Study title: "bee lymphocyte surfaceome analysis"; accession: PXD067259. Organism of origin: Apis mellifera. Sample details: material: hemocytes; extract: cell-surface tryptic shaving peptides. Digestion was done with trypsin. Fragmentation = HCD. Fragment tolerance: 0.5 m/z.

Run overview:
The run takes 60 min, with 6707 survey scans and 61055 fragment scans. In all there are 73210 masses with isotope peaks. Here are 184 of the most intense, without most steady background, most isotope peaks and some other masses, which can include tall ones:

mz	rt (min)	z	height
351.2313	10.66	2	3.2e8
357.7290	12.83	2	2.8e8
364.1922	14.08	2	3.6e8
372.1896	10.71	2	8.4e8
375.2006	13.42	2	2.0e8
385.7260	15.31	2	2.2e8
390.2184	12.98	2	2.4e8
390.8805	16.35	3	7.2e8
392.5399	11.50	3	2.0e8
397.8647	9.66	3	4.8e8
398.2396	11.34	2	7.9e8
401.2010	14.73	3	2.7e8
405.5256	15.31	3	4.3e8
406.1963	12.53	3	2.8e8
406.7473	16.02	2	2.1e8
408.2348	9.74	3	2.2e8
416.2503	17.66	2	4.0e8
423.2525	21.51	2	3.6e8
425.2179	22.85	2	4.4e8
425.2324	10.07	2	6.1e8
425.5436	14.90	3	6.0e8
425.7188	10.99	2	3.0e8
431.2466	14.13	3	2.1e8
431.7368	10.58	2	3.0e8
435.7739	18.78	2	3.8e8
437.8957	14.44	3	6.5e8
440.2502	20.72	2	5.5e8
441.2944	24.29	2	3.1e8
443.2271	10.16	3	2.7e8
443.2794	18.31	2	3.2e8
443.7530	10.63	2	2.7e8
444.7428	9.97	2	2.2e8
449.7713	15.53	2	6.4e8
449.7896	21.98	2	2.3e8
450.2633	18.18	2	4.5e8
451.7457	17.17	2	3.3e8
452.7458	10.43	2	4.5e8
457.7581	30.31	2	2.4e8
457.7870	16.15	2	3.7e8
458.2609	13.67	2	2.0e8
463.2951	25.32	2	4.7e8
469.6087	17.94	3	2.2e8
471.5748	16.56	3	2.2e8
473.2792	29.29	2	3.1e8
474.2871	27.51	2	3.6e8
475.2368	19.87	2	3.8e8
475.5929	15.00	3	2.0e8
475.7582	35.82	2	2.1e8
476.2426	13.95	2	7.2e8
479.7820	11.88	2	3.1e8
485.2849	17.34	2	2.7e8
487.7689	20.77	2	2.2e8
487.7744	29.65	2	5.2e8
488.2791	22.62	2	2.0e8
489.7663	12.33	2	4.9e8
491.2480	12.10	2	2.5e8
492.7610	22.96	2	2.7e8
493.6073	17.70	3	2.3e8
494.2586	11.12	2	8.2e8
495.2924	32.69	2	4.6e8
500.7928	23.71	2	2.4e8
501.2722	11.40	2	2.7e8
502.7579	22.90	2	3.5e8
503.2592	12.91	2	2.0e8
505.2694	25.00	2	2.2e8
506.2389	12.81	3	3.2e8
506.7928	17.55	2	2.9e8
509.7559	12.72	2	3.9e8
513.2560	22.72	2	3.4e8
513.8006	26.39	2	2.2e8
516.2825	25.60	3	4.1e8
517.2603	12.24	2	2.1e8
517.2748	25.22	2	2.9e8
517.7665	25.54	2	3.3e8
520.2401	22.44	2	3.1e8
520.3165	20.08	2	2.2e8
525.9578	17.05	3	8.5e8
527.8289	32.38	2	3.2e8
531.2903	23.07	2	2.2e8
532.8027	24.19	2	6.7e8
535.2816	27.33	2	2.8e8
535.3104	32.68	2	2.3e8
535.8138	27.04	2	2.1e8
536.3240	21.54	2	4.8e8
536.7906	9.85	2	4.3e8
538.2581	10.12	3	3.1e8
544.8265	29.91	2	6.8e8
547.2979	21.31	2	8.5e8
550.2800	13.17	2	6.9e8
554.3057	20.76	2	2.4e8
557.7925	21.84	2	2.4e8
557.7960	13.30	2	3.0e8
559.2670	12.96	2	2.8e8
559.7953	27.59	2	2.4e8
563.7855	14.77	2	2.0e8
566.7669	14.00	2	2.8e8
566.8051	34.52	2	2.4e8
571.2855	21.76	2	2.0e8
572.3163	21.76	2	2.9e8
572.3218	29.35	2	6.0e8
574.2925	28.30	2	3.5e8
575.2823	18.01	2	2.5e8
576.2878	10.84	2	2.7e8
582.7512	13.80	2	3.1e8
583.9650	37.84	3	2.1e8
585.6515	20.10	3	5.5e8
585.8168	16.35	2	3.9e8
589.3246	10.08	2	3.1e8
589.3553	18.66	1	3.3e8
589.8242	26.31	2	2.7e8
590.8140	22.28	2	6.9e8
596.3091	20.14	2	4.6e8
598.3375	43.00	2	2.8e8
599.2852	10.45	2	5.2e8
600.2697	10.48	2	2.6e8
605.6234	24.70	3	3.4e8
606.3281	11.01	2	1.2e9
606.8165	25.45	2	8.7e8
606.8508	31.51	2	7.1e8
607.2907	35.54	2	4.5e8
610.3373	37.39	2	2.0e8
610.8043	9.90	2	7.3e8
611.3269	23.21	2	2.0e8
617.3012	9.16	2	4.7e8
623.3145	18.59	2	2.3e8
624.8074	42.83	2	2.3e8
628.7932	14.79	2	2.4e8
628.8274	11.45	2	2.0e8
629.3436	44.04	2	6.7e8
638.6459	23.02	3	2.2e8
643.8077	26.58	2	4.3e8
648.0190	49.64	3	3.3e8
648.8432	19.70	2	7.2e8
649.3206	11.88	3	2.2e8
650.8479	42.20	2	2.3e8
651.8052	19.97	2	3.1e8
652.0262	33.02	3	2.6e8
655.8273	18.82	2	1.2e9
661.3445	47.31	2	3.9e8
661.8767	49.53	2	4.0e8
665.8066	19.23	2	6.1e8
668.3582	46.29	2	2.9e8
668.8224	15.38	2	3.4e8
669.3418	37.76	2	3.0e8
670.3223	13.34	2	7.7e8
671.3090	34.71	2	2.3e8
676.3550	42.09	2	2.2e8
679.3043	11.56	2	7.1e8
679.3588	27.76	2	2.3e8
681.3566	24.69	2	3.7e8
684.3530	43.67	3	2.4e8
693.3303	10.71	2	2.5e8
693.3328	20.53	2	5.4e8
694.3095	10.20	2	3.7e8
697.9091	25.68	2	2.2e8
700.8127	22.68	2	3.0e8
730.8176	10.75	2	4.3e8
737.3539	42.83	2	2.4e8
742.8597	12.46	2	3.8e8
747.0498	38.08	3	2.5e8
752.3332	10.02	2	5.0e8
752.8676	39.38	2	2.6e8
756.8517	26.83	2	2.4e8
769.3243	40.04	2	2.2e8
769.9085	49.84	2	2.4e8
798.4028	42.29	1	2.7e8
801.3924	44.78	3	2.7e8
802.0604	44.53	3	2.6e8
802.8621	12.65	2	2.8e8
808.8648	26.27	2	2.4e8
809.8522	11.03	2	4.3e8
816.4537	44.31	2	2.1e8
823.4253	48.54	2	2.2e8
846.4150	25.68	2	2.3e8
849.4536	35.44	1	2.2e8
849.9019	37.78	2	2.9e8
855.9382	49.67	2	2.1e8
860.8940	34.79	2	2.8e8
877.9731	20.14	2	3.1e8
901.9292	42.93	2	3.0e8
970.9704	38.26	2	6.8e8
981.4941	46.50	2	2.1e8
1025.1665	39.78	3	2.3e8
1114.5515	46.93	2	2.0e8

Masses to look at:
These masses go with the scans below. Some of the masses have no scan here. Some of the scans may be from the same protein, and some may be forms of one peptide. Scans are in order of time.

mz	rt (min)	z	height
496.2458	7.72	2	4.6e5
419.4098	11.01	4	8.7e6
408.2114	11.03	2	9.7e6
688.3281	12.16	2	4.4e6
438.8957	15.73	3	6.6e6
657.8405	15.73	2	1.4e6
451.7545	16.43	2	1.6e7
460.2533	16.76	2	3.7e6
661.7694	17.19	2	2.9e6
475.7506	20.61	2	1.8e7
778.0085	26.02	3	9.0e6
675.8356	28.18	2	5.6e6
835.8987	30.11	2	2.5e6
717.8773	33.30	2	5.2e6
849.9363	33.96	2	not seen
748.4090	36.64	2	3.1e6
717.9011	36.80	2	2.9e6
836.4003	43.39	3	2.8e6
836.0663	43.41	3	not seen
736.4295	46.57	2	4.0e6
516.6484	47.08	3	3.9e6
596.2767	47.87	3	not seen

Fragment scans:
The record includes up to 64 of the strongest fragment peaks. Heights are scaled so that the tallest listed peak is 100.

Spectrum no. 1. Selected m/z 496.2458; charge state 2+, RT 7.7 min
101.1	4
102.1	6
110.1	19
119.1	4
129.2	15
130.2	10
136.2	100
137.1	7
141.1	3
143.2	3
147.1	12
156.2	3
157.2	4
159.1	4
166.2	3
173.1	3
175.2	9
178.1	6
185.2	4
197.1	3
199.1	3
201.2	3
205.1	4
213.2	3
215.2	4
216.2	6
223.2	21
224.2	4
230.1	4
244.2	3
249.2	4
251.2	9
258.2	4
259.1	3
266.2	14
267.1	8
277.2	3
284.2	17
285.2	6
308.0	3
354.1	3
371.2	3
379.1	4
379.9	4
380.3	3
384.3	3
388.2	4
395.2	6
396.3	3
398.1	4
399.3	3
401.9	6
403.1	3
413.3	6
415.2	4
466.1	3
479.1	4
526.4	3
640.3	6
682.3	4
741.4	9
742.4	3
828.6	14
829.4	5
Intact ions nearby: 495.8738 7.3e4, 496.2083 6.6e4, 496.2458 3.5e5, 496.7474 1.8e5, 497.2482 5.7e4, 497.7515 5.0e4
Annotated peaks:
y1 147.1
y2 284.2
y3 413.3
y4 526.4
y5 640.3
y6 741.4
y7 828.6
b2 251.2
y1-H2O 129.2
y2-H2O 266.2
y3-H2O 395.2
a2 223.2
imm H 110.1
y6 M+1 742.4
y7 M+1 829.4
Leading candidate: YSTNIEHK (99%)
Protein: Endoplasmic reticulum transmembrane protein (551768, A0A7M7LLY4)

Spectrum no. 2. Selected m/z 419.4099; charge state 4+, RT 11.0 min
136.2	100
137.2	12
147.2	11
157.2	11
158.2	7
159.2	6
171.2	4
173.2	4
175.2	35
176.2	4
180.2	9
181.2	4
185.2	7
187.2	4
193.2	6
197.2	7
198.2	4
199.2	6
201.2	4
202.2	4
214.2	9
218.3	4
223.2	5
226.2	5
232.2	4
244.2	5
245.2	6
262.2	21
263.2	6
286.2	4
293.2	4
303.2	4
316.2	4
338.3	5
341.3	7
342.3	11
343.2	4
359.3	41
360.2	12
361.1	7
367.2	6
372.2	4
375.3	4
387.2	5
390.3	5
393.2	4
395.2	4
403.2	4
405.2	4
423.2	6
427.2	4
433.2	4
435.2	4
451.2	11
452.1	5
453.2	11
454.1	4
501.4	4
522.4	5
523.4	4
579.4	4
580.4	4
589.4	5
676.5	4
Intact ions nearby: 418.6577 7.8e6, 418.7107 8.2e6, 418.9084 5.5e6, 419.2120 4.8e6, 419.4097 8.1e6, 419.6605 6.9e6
Annotated peaks: -
Leading candidate: no confident match

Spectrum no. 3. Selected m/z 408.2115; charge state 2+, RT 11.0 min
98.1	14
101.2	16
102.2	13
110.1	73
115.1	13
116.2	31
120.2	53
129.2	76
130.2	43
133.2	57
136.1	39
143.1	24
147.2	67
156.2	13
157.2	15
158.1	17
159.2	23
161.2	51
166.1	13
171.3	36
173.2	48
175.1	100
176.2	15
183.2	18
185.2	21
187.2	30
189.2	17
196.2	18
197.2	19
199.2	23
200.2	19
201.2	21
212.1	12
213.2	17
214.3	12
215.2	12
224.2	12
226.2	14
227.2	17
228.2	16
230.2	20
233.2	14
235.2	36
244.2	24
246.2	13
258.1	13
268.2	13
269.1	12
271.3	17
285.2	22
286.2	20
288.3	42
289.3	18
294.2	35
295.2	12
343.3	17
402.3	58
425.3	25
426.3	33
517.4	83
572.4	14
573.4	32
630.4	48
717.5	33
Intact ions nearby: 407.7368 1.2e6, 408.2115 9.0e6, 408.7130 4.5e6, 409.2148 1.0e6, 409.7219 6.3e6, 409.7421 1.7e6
Annotated peaks: -
Leading candidate: unassigned

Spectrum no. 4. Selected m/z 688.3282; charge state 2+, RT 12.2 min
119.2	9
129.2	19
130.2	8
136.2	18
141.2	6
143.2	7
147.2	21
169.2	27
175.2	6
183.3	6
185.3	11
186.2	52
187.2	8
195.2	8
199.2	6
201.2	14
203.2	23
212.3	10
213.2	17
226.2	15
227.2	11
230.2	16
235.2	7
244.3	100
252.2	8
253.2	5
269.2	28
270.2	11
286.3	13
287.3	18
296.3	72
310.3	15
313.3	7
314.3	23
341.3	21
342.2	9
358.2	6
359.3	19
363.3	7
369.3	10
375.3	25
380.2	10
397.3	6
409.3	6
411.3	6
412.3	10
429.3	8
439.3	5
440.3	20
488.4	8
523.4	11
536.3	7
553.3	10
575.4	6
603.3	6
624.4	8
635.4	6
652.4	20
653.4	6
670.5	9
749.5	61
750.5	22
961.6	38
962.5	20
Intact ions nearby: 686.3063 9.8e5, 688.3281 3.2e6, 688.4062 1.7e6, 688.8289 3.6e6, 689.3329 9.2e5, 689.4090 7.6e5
Annotated peaks:
y1 147.2
y2 310.3
y3 409.3
y4 523.4
y5 652.4
y6 749.5
y6^2 375.3
y8 961.6
b2 186.2
b3 287.3
y1-H2O 129.2
y5-NH3 635.4
b2-NH3 169.2
b3-H2O 269.2
b4-H2O 397.3
imm Y 136.2
y5 M+1 653.4
y6 M+1 750.5
y8 M+1 962.5
Leading candidate: GQTQPDPENVYK (99%)
Protein: Poly [ADP-ribose] polymerase (552095, A0A7M7RB73)

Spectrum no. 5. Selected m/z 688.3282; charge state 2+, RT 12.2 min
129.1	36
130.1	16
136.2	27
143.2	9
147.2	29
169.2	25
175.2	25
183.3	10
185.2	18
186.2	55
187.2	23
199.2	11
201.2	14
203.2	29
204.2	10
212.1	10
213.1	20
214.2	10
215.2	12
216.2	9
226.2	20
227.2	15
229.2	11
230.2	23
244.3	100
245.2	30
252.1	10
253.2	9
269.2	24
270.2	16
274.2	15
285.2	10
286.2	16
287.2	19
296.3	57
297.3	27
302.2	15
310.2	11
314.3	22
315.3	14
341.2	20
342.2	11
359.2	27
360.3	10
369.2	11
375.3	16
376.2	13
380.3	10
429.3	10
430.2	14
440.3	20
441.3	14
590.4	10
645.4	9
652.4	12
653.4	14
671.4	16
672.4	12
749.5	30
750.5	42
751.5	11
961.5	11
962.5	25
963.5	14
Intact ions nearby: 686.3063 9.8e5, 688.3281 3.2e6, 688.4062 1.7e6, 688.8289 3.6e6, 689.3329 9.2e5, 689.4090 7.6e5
Same precursor as scan 4 and at about the same time. Shared peaks include that scan's b2, b3, y1, y2, y5, y6 and y8.
Annotated peaks:
y1 147.2
y2 310.2
y5 652.4
y6 749.5
y8 961.5
b2 186.2
b3 287.2
y1-H2O 129.1
b2-NH3 169.2
b3-H2O 269.2
imm Y 136.2
Leading candidate: GQTQPDPENVYK (99%)
Protein: Poly [ADP-ribose] polymerase (552095, A0A7M7RB73)

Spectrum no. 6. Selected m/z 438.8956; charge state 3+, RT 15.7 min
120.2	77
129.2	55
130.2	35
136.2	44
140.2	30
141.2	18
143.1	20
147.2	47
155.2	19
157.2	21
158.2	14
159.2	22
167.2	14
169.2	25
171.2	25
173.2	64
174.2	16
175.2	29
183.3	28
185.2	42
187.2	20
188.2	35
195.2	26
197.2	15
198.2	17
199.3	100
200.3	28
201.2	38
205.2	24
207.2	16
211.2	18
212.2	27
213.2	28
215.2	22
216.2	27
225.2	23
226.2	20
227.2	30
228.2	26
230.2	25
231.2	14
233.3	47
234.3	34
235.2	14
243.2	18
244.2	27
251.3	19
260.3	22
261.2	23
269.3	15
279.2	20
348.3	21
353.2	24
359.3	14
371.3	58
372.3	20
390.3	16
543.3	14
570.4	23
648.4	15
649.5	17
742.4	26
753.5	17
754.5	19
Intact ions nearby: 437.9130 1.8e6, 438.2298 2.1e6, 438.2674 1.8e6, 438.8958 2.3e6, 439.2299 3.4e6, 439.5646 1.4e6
Annotated peaks:
y1 147.2
y2 234.3
y3 371.3
y6 742.4
b2 227.2
y1-H2O 129.2
y2-H2O 216.2
y3-H2O 353.2
a2 199.3
y3 M+1 372.3
Leading candidate: ILNTMEEIHSK (98%)
Protein: Poly [ADP-ribose] polymerase (552095, A0A7M7RB73)

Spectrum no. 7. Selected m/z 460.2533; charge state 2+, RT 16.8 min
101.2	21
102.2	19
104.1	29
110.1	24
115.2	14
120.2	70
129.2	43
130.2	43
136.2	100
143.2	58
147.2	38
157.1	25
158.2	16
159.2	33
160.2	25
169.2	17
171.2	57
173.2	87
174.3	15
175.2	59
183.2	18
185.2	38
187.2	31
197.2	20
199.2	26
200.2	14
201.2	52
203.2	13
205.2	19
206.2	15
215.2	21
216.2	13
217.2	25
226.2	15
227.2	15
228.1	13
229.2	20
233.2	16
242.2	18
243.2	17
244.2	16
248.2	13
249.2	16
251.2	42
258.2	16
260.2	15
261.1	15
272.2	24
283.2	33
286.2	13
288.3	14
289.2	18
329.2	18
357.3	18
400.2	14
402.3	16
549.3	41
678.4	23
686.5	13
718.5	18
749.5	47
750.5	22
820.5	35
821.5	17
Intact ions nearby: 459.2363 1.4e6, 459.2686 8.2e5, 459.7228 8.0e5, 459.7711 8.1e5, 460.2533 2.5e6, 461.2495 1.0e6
Annotated peaks:
y1 175.2
y2 289.2
y3 402.3
y4 549.3
y5 678.4
y6 749.5
y7 820.5
b2 171.2
b3 242.2
y1-H2O 157.1
y2-NH3 272.2
a2 143.2
imm F 120.2
y6 M+1 750.5
y7 M+1 821.5
Leading candidate: VAAEFLNR (99%)
Protein: Aspartate aminotransferase (LOC727622, A0A7M7MV57)

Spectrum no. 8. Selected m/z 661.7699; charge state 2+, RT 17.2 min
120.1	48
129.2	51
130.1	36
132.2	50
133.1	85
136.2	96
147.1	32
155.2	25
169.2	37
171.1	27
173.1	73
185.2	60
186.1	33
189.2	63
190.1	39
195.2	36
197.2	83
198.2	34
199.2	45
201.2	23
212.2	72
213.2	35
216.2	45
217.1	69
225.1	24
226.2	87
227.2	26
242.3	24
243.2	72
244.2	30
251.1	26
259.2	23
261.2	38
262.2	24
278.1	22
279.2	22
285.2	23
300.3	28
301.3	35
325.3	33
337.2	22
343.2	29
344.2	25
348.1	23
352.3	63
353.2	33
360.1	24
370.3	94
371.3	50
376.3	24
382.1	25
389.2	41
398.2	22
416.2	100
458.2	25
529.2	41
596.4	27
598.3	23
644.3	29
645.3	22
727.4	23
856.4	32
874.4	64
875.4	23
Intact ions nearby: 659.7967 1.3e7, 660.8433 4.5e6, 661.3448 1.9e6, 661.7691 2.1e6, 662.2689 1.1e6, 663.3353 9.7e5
Annotated peaks:
y1 133.1
y2 190.1
b2 279.2
b3 416.2
b4 529.2
b5 644.3
b7 874.4
b3-H2O 398.2
b6-H2O 727.4
b7-H2O 856.4
a2 251.1
imm Y 136.2
b7 M+1 875.4
Leading candidate: DYHLDTEMQGN (99%)
Protein: Endoplasmic reticulum transmembrane protein (551768, A0A7M7LLY4)

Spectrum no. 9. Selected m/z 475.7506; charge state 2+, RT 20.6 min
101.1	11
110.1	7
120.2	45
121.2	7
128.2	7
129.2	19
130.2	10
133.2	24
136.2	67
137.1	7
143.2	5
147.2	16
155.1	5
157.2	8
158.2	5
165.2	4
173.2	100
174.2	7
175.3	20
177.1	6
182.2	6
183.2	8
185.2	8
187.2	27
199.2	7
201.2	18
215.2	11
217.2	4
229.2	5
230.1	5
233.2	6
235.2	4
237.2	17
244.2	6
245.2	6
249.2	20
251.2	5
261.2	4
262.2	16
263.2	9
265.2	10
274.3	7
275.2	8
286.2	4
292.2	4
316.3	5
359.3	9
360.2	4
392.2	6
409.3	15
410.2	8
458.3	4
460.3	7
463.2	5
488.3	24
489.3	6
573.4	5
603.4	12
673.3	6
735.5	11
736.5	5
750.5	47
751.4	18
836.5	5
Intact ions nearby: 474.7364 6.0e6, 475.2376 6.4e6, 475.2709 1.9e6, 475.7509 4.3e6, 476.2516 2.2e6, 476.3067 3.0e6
Annotated peaks:
y1 175.3
y3 359.3
y4 488.3
y5 603.4
y6 750.5
b2 201.2
b4 463.2
y1-H2O 157.2
b2-H2O 183.2
a2 173.2
imm F 120.2
y4 M+1 489.3
y6 M+1 751.4
Leading candidate: TVFDEAIR (80%)
Protein: Ras-related protein Rac1 (551554, A0A7M7TFV6), if the peptide is right

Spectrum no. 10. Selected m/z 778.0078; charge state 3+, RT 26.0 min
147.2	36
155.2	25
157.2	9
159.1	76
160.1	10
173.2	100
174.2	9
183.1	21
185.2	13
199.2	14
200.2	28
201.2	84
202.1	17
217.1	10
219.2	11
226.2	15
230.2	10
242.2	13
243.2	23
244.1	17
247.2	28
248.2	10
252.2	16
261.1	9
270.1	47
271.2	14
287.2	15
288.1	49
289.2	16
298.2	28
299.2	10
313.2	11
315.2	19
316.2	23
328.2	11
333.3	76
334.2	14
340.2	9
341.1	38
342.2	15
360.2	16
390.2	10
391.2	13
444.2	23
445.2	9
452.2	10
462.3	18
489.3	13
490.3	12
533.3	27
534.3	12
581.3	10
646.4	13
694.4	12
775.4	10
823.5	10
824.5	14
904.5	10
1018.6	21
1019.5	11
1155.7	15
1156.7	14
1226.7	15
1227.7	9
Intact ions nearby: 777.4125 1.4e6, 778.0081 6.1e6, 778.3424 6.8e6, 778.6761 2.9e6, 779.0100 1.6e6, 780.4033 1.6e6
Annotated peaks:
y1 147.2
y2 333.3
y3 462.3
y4 533.3
y5 646.4
y6 775.4
y7 904.5
y8 1018.6
y9 1155.7
y10 1226.7
b2 201.2
b3 288.1
y2-H2O 315.2
y2-NH3 316.2
b2-H2O 183.1
b3-H2O 270.1
b4-H2O 341.1
a2 173.2
imm W 159.1
y4 M+1 534.3
y8 M+1 1019.5
y10 M+1 1227.7
Leading candidate: AESAQNDFNEAHNEEIAEWK (99%)
Protein: Endoplasmic reticulum transmembrane protein (551768, A0A7M7LLY4)

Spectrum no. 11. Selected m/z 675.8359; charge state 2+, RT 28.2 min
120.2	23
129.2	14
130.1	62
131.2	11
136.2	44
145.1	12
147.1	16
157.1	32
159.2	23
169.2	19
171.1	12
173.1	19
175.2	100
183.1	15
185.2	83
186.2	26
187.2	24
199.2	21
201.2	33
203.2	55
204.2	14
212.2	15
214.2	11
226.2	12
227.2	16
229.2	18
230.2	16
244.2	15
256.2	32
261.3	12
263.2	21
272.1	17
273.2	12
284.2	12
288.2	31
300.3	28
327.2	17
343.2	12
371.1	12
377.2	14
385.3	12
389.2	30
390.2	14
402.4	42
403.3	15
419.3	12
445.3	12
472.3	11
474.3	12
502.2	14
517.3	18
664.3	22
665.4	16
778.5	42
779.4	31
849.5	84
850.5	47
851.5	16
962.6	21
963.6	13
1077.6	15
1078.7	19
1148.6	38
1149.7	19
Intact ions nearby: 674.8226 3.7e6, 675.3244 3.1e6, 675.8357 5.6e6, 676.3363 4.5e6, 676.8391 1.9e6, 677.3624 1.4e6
Annotated peaks:
y2 288.2
y3 402.4
y4 517.3
y5 664.3
y6 778.5
y7 849.5
y8 962.6
y9 1077.6
y10 1148.6
b2 203.2
b4 389.2
b5 502.2
y1-H2O 157.1
y3-NH3 385.3
b2-H2O 185.2
b3-H2O 256.2
b4-H2O 371.1
a5 474.3
y1 or a2 175.2
imm F 120.2
y3 M+1 403.3
y7 M+1 850.5
y8 M+1 963.6
y10 M+1 1149.7
Leading candidate: TTADIANFDNIR (99%)
Protein: Poly [ADP-ribose] polymerase (552095, A0A7M7RB73)

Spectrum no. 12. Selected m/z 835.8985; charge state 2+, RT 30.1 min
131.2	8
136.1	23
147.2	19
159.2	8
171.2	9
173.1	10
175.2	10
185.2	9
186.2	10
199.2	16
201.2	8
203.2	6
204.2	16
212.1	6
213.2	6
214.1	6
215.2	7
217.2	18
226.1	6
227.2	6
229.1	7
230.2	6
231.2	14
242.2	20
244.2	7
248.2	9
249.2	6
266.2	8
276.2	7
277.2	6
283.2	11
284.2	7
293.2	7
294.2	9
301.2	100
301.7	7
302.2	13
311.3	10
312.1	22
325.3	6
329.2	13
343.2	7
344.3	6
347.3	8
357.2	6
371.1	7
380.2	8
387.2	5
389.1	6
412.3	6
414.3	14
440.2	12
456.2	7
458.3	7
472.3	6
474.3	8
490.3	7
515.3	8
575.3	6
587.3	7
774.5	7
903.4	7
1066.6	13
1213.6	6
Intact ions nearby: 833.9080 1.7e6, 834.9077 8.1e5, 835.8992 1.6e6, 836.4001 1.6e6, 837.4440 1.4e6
Annotated peaks:
y1 147.2
y2 204.2
y3 301.2
y4 414.3
y5 515.3
y8 774.5
y9 903.4
y10 1066.6
y11 1213.6
b2 217.2
b4 458.3
y2-H2O 186.2
y3-H2O 283.2
b2-H2O 199.2
b3-H2O 312.1
b4-H2O 440.2
b5-H2O 587.3
imm Y 136.1
Leading candidate: ESLQFYESGDTLPGK (99%)
Protein: Poly [ADP-ribose] polymerase (552095, A0A7M7RB73)

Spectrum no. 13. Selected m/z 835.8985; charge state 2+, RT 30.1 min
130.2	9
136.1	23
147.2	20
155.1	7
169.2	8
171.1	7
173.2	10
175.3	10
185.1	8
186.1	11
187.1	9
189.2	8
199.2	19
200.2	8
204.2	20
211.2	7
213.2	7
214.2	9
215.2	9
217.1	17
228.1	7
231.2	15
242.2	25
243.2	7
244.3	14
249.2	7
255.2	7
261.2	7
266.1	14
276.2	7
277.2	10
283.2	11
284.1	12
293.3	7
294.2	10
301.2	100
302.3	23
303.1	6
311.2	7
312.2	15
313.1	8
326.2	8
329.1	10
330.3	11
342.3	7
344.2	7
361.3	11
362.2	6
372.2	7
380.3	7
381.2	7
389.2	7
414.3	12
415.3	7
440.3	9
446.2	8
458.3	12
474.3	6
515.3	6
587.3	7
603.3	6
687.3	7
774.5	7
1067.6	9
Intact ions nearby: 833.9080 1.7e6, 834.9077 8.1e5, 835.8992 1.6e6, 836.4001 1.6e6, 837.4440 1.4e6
Same precursor as scan 12 and at about the same time. Recurring here: scan 12's b2, b4, y1, y2, y3, y4, y5 and y8.
Annotated peaks:
y1 147.2
y2 204.2
y3 301.2
y4 414.3
y5 515.3
y7 687.3
y7^2 344.2
y8 774.5
b2 217.1
b3 330.3
b4 458.3
y2-H2O 186.1
y3-H2O 283.2
y3-NH3 284.1
b3-H2O 312.2
b4-H2O 440.3
b5-H2O 587.3
a2 189.2
imm Y 136.1
Leading candidate: ESLQFYESGDTLPGK (99%)
Protein: Poly [ADP-ribose] polymerase (552095, A0A7M7RB73)

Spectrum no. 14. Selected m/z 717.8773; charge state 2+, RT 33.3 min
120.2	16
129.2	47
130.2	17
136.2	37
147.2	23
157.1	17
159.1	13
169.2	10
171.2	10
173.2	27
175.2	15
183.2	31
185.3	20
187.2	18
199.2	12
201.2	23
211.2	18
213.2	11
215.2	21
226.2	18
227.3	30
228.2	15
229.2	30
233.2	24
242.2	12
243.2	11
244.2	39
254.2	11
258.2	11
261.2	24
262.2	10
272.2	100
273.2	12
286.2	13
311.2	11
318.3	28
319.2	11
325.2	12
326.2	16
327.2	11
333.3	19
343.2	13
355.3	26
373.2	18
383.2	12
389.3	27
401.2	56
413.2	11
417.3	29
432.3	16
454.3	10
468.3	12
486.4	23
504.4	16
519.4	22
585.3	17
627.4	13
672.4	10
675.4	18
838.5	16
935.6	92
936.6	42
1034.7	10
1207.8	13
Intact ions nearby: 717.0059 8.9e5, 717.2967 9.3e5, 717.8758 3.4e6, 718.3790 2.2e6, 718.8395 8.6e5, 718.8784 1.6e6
Annotated peaks:
y1 147.2
y3 333.3
y4 432.3
y5 519.4
y7 675.4
y8 838.5
y9 935.6
y10 1034.7
b2 173.2
b3 272.2
b4 401.2
y1-H2O 129.2
b3-H2O 254.2
b4-H2O 383.2
a3 244.2
a4 373.2
imm Y 136.2
y9 M+1 936.6
Leading candidate: DGVEVPYGVSVSVK (99%)
Protein: Poly [ADP-ribose] polymerase (552095, A0A7M7RB73)

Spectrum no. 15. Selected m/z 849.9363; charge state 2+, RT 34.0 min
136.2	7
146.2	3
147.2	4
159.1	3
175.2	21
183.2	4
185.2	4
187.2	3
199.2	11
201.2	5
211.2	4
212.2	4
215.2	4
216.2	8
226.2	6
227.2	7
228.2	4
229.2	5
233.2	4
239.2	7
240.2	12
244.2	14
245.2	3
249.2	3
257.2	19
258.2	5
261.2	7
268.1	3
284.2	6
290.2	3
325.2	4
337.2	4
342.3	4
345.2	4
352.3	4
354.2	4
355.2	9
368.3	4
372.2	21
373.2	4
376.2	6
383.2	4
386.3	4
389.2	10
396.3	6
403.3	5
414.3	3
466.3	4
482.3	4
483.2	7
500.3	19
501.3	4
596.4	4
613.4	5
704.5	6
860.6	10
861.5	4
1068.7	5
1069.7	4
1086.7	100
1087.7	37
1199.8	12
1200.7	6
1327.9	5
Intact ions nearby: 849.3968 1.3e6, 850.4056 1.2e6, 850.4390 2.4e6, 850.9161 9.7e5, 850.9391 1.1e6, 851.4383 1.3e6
Annotated peaks:
y1 175.2
y2 290.2
y3 403.3
y6 704.5
y8 860.6
y10 1086.7
y11 1199.8
y12 1327.9
b2 244.2
b3 372.2
b4 500.3
b5 613.4
y3-NH3 386.3
y10-H2O 1068.7
b2-H2O 226.2
b2-NH3 227.2
b3-H2O 354.2
b3-NH3 355.2
b4-H2O 482.3
b4-NH3 483.2
b5-NH3 596.4
a2 216.2
b3 M+1 373.2
b4 M+1 501.3
y8 M+1 861.5
y10 M+1 1087.7
y11 M+1 1200.7
Leading candidate: NEQQIPEGVSTIIDR (99%)
Protein: Poly [ADP-ribose] polymerase (552095, A0A7M7RB73)

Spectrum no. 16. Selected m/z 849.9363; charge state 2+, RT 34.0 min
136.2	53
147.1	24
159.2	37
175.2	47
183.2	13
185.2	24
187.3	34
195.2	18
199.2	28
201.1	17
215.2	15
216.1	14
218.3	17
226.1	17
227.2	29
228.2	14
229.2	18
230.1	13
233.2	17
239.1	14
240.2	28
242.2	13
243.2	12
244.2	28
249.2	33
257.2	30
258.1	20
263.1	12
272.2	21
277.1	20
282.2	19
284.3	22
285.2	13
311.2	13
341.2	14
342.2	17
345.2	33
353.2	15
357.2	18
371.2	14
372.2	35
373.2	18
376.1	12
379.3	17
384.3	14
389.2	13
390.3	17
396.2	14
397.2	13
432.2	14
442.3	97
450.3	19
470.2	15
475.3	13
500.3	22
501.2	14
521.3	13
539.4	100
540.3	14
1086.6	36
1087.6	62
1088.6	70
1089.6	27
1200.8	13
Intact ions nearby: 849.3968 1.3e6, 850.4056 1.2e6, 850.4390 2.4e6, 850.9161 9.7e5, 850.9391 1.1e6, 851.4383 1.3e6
The same precursor as scan 15 and at about the same time. Recurring here: that scan's b2, b3, b4, y1 and y10.
Annotated peaks:
y1 175.2
y10 1086.6
b2 244.2
b3 372.2
b4 500.3
y2-H2O 272.2
b2-H2O 226.1
b2-NH3 227.2
Leading candidate: NEQQIPEGVSTIIDR (90%)
Protein: Poly [ADP-ribose] polymerase (552095, A0A7M7RB73)

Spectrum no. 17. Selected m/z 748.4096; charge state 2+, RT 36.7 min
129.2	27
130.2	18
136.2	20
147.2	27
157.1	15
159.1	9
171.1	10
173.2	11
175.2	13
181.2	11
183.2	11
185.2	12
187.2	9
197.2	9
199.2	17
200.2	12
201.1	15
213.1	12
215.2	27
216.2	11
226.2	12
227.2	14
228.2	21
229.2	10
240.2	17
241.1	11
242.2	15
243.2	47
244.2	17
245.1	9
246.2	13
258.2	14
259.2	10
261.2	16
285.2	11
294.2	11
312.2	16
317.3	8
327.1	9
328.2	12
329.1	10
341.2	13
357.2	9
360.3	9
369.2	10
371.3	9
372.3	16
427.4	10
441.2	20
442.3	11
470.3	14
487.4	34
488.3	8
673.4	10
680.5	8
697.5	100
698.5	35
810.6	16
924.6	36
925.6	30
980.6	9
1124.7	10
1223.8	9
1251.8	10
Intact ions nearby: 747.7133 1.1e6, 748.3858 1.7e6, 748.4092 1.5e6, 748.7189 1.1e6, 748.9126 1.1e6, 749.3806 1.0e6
Annotated peaks:
y1 175.2
y5 487.4
y7 697.5
y8 810.6
y9 924.6
y11 1124.7
b2 243.2
b3 372.3
y1-H2O 157.1
y5-NH3 470.3
y7-NH3 680.5
b4-H2O 441.2
a2 or y2-NH3 215.2
y5 M+1 488.3
y7 M+1 698.5
Leading candidate: IEESINLPLPASGR (99%)
Protein: Poly [ADP-ribose] polymerase (552095, A0A7M7RB73)

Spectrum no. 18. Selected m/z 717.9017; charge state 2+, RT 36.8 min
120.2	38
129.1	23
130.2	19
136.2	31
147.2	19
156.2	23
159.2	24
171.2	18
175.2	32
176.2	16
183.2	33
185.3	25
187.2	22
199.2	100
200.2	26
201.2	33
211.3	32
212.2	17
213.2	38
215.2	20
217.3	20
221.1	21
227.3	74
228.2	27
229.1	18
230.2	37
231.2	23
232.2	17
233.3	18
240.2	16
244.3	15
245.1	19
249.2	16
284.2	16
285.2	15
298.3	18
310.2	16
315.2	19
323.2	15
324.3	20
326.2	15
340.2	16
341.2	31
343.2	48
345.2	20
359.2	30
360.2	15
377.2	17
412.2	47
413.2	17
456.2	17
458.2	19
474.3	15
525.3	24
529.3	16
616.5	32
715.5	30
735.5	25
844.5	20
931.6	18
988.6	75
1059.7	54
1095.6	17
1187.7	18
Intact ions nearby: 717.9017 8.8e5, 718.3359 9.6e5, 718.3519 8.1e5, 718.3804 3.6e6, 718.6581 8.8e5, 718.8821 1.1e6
Annotated peaks:
y1 156.2
y2 213.2
y3 341.2
y4 412.2
y5 525.3
y7 735.5
y11 1095.6
b2 227.3
b3 340.2
y3-H2O 323.2
a2 199.2
y4 M+1 413.2
Leading candidate: LLLGTDSPIIAQGH (99%)
Protein: Aspartate aminotransferase (LOC727622, A0A7M7MV57)

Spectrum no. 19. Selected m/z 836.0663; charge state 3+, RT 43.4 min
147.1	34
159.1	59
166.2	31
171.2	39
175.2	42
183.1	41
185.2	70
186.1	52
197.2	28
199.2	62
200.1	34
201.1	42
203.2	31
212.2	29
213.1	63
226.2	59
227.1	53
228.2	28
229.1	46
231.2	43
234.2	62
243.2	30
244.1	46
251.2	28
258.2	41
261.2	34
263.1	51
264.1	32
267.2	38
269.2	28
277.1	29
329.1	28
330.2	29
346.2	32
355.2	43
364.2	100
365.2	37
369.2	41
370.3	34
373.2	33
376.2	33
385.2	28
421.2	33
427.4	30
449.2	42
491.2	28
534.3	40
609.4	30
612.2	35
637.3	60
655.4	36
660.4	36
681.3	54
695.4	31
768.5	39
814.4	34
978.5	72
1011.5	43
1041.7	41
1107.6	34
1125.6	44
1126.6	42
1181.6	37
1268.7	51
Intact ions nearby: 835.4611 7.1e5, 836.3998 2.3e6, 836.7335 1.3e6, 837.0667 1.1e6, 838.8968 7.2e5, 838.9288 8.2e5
Annotated peaks:
y1 147.1
y2 234.2
y4 534.3
y5 681.3
y8 1011.5
y10 1181.6
y11 1268.7
b2 231.2
b6 655.4
b7 768.5
b10 1125.6
b2-H2O 213.1
b6-H2O 637.3
a2 203.2
b10-H2O or y9-NH3 1107.6
imm W 159.1
Leading candidate: ETSSLHINNEISGIDNTFNWSK (99%)
Protein: Uncharacterized protein LOC100576930 (100576930, A0A7M7GCT1)

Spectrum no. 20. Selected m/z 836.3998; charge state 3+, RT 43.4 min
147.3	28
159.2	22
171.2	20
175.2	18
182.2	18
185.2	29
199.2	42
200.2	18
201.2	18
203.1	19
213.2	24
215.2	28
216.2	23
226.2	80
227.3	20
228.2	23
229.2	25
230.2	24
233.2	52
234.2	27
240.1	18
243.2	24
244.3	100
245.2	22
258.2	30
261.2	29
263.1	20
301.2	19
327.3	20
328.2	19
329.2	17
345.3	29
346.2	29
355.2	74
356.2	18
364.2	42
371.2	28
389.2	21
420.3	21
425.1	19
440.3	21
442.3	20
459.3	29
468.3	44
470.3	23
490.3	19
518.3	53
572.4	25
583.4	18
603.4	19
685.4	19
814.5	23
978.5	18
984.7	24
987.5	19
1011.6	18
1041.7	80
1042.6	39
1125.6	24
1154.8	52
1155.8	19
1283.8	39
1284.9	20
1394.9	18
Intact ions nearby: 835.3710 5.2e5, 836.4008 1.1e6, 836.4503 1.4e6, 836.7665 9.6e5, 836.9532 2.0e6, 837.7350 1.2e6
Annotated peaks:
y1 147.3
y3 420.3
y8 1011.6
b5 518.3
b10 1125.6
b2-H2O 213.2
a2 or b4^2 203.1
imm W 159.2
Leading candidate: ETSSLHINNEISGIDNTFNWSK picked at isotope +1 (75%)
Protein: Uncharacterized protein LOC100576930 (100576930, A0A7M7GCT1), if the peptide is right

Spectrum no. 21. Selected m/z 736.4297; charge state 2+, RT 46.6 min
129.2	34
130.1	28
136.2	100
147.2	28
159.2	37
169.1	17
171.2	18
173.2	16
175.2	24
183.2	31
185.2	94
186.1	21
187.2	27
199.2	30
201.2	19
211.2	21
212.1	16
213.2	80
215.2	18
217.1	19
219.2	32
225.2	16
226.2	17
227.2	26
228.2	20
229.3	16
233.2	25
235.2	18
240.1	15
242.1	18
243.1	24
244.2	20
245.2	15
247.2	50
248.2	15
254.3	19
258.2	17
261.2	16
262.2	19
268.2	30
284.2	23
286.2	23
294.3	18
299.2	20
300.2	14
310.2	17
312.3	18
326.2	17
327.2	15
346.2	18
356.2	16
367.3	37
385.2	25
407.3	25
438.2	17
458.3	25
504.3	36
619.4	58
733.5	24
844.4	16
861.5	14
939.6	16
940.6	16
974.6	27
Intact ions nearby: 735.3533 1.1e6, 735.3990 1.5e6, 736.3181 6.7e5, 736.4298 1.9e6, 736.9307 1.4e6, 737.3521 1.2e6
Annotated peaks:
y1 147.2
y2 294.3
y3 407.3
y5 619.4
y6 733.5
y7 861.5
y8 974.6
b2 213.2
b3 284.2
b4 385.2
y1-H2O 129.2
y7-NH3 844.4
a2 185.2
b4-H2O or y6^2 367.3
Leading candidate: LVATILQNPDLFK (99%)
Protein: Aspartate aminotransferase (LOC727622, A0A7M7MV57)

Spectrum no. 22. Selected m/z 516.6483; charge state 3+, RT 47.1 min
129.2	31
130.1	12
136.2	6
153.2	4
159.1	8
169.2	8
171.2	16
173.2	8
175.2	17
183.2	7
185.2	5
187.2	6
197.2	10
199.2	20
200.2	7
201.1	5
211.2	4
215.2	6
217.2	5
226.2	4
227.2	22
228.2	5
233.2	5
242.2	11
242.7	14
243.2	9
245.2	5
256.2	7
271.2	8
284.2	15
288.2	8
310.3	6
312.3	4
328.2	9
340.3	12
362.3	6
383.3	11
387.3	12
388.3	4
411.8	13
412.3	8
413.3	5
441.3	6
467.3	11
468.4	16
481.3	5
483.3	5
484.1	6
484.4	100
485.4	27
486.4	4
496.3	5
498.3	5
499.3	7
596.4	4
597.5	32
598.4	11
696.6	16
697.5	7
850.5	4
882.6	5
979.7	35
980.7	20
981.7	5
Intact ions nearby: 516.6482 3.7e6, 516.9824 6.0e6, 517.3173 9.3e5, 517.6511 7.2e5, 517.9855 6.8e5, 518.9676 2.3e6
Annotated peaks:
y1 175.2
y2 288.2
y3 387.3
y4 484.4
y4^2 242.7
y5 597.5
y6 696.6
y7 882.6
y8 979.7
b2 199.2
b3 328.2
b4 441.3
y2-NH3 271.2
a2 171.2
y4-NH3 or b8-H2O^2 467.3
imm W 159.1
y3 M+1 388.3
y4 M+1 485.4
y5 M+1 598.4
y6 M+1 697.5
y8 M+1 980.7
Leading candidate: TPELKPWVLPVIR (99%)
Protein: Aspartate aminotransferase (LOC727622, A0A7M7MV57)

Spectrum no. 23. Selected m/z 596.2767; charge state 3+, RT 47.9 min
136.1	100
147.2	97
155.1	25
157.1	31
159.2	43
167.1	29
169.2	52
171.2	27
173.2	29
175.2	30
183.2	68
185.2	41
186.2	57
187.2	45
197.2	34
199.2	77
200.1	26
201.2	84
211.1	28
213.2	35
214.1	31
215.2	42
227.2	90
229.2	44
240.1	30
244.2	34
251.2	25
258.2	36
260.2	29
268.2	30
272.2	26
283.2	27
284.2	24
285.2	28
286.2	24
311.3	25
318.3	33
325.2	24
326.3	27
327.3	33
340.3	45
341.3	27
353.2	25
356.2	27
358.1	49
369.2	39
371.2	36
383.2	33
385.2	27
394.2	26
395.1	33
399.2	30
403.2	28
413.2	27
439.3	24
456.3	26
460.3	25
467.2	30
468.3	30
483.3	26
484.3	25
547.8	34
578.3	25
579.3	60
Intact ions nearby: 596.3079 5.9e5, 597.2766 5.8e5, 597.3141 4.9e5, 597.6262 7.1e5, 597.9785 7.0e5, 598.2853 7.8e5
Annotated peaks: -
Leading candidate: unassigned

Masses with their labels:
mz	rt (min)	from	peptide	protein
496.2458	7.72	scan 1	YSTNIEHK	Endoplasmic reticulum transmembrane protein (A0A7M7LLY4)
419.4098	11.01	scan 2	not assigned	-
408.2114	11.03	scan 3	not assigned	-
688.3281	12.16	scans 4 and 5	GQTQPDPENVYK	Poly [ADP-ribose] polymerase (A0A7M7RB73)
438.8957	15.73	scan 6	ILNTMEEIHSK	Poly [ADP-ribose] polymerase (A0A7M7RB73)
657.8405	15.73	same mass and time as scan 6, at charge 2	ILNTMEEIHSK	Poly [ADP-ribose] polymerase (A0A7M7RB73)
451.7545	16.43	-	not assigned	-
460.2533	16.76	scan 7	VAAEFLNR	Aspartate aminotransferase (A0A7M7MV57)
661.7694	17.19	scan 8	DYHLDTEMQGN	Endoplasmic reticulum transmembrane protein (A0A7M7LLY4)
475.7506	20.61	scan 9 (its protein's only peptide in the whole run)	TVFDEAIR (uncertain)	Ras-related protein Rac1 (A0A7M7TFV6), if the peptide is right (rests on one peptide)
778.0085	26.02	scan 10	AESAQNDFNEAHNEEIAEWK	Endoplasmic reticulum transmembrane protein (A0A7M7LLY4)
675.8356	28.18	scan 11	TTADIANFDNIR	Poly [ADP-ribose] polymerase (A0A7M7RB73)
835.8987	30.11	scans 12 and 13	ESLQFYESGDTLPGK	Poly [ADP-ribose] polymerase (A0A7M7RB73)
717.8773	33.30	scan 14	DGVEVPYGVSVSVK	Poly [ADP-ribose] polymerase (A0A7M7RB73)
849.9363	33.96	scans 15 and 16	NEQQIPEGVSTIIDR	Poly [ADP-ribose] polymerase (A0A7M7RB73)
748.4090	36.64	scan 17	IEESINLPLPASGR	Poly [ADP-ribose] polymerase (A0A7M7RB73)
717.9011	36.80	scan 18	LLLGTDSPIIAQGH	Aspartate aminotransferase (A0A7M7MV57)
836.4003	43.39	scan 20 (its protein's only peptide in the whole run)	ETSSLHINNEISGIDNTFNWSK picked at isotope +1 (uncertain)	Uncharacterized protein LOC100576930 (A0A7M7GCT1), if the peptide is right (rests on one peptide)
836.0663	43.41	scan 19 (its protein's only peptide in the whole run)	ETSSLHINNEISGIDNTFNWSK	Uncharacterized protein LOC100576930 (A0A7M7GCT1) (rests on one peptide)
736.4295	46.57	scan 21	LVATILQNPDLFK	Aspartate aminotransferase (A0A7M7MV57)
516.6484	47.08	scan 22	TPELKPWVLPVIR	Aspartate aminotransferase (A0A7M7MV57)
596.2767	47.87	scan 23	not assigned	-

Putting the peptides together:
- Scans 1, 8 and 10: 3 peptides of Endoplasmic reticulum transmembrane protein (551768, A0A7M7LLY4). These scans cover residues 73-91 and 153-172 of its 230 residues.
- Scans 4, 5, 6, 11, 12, 13, 14, 15, 16 and 17: 7 peptides of Poly [ADP-ribose] polymerase (552095, A0A7M7RB73). These scans cover residues 63-74, 85-98, 172-186, 257-271, 730-740, 930-941 and 944-957 of its 991 residues.
- Scans 7, 18, 21 and 22: 4 peptides of Aspartate aminotransferase (LOC727622, A0A7M7MV57). These scans cover residues 41-53, 85-98, 113-120 and 299-311 of its 414 residues.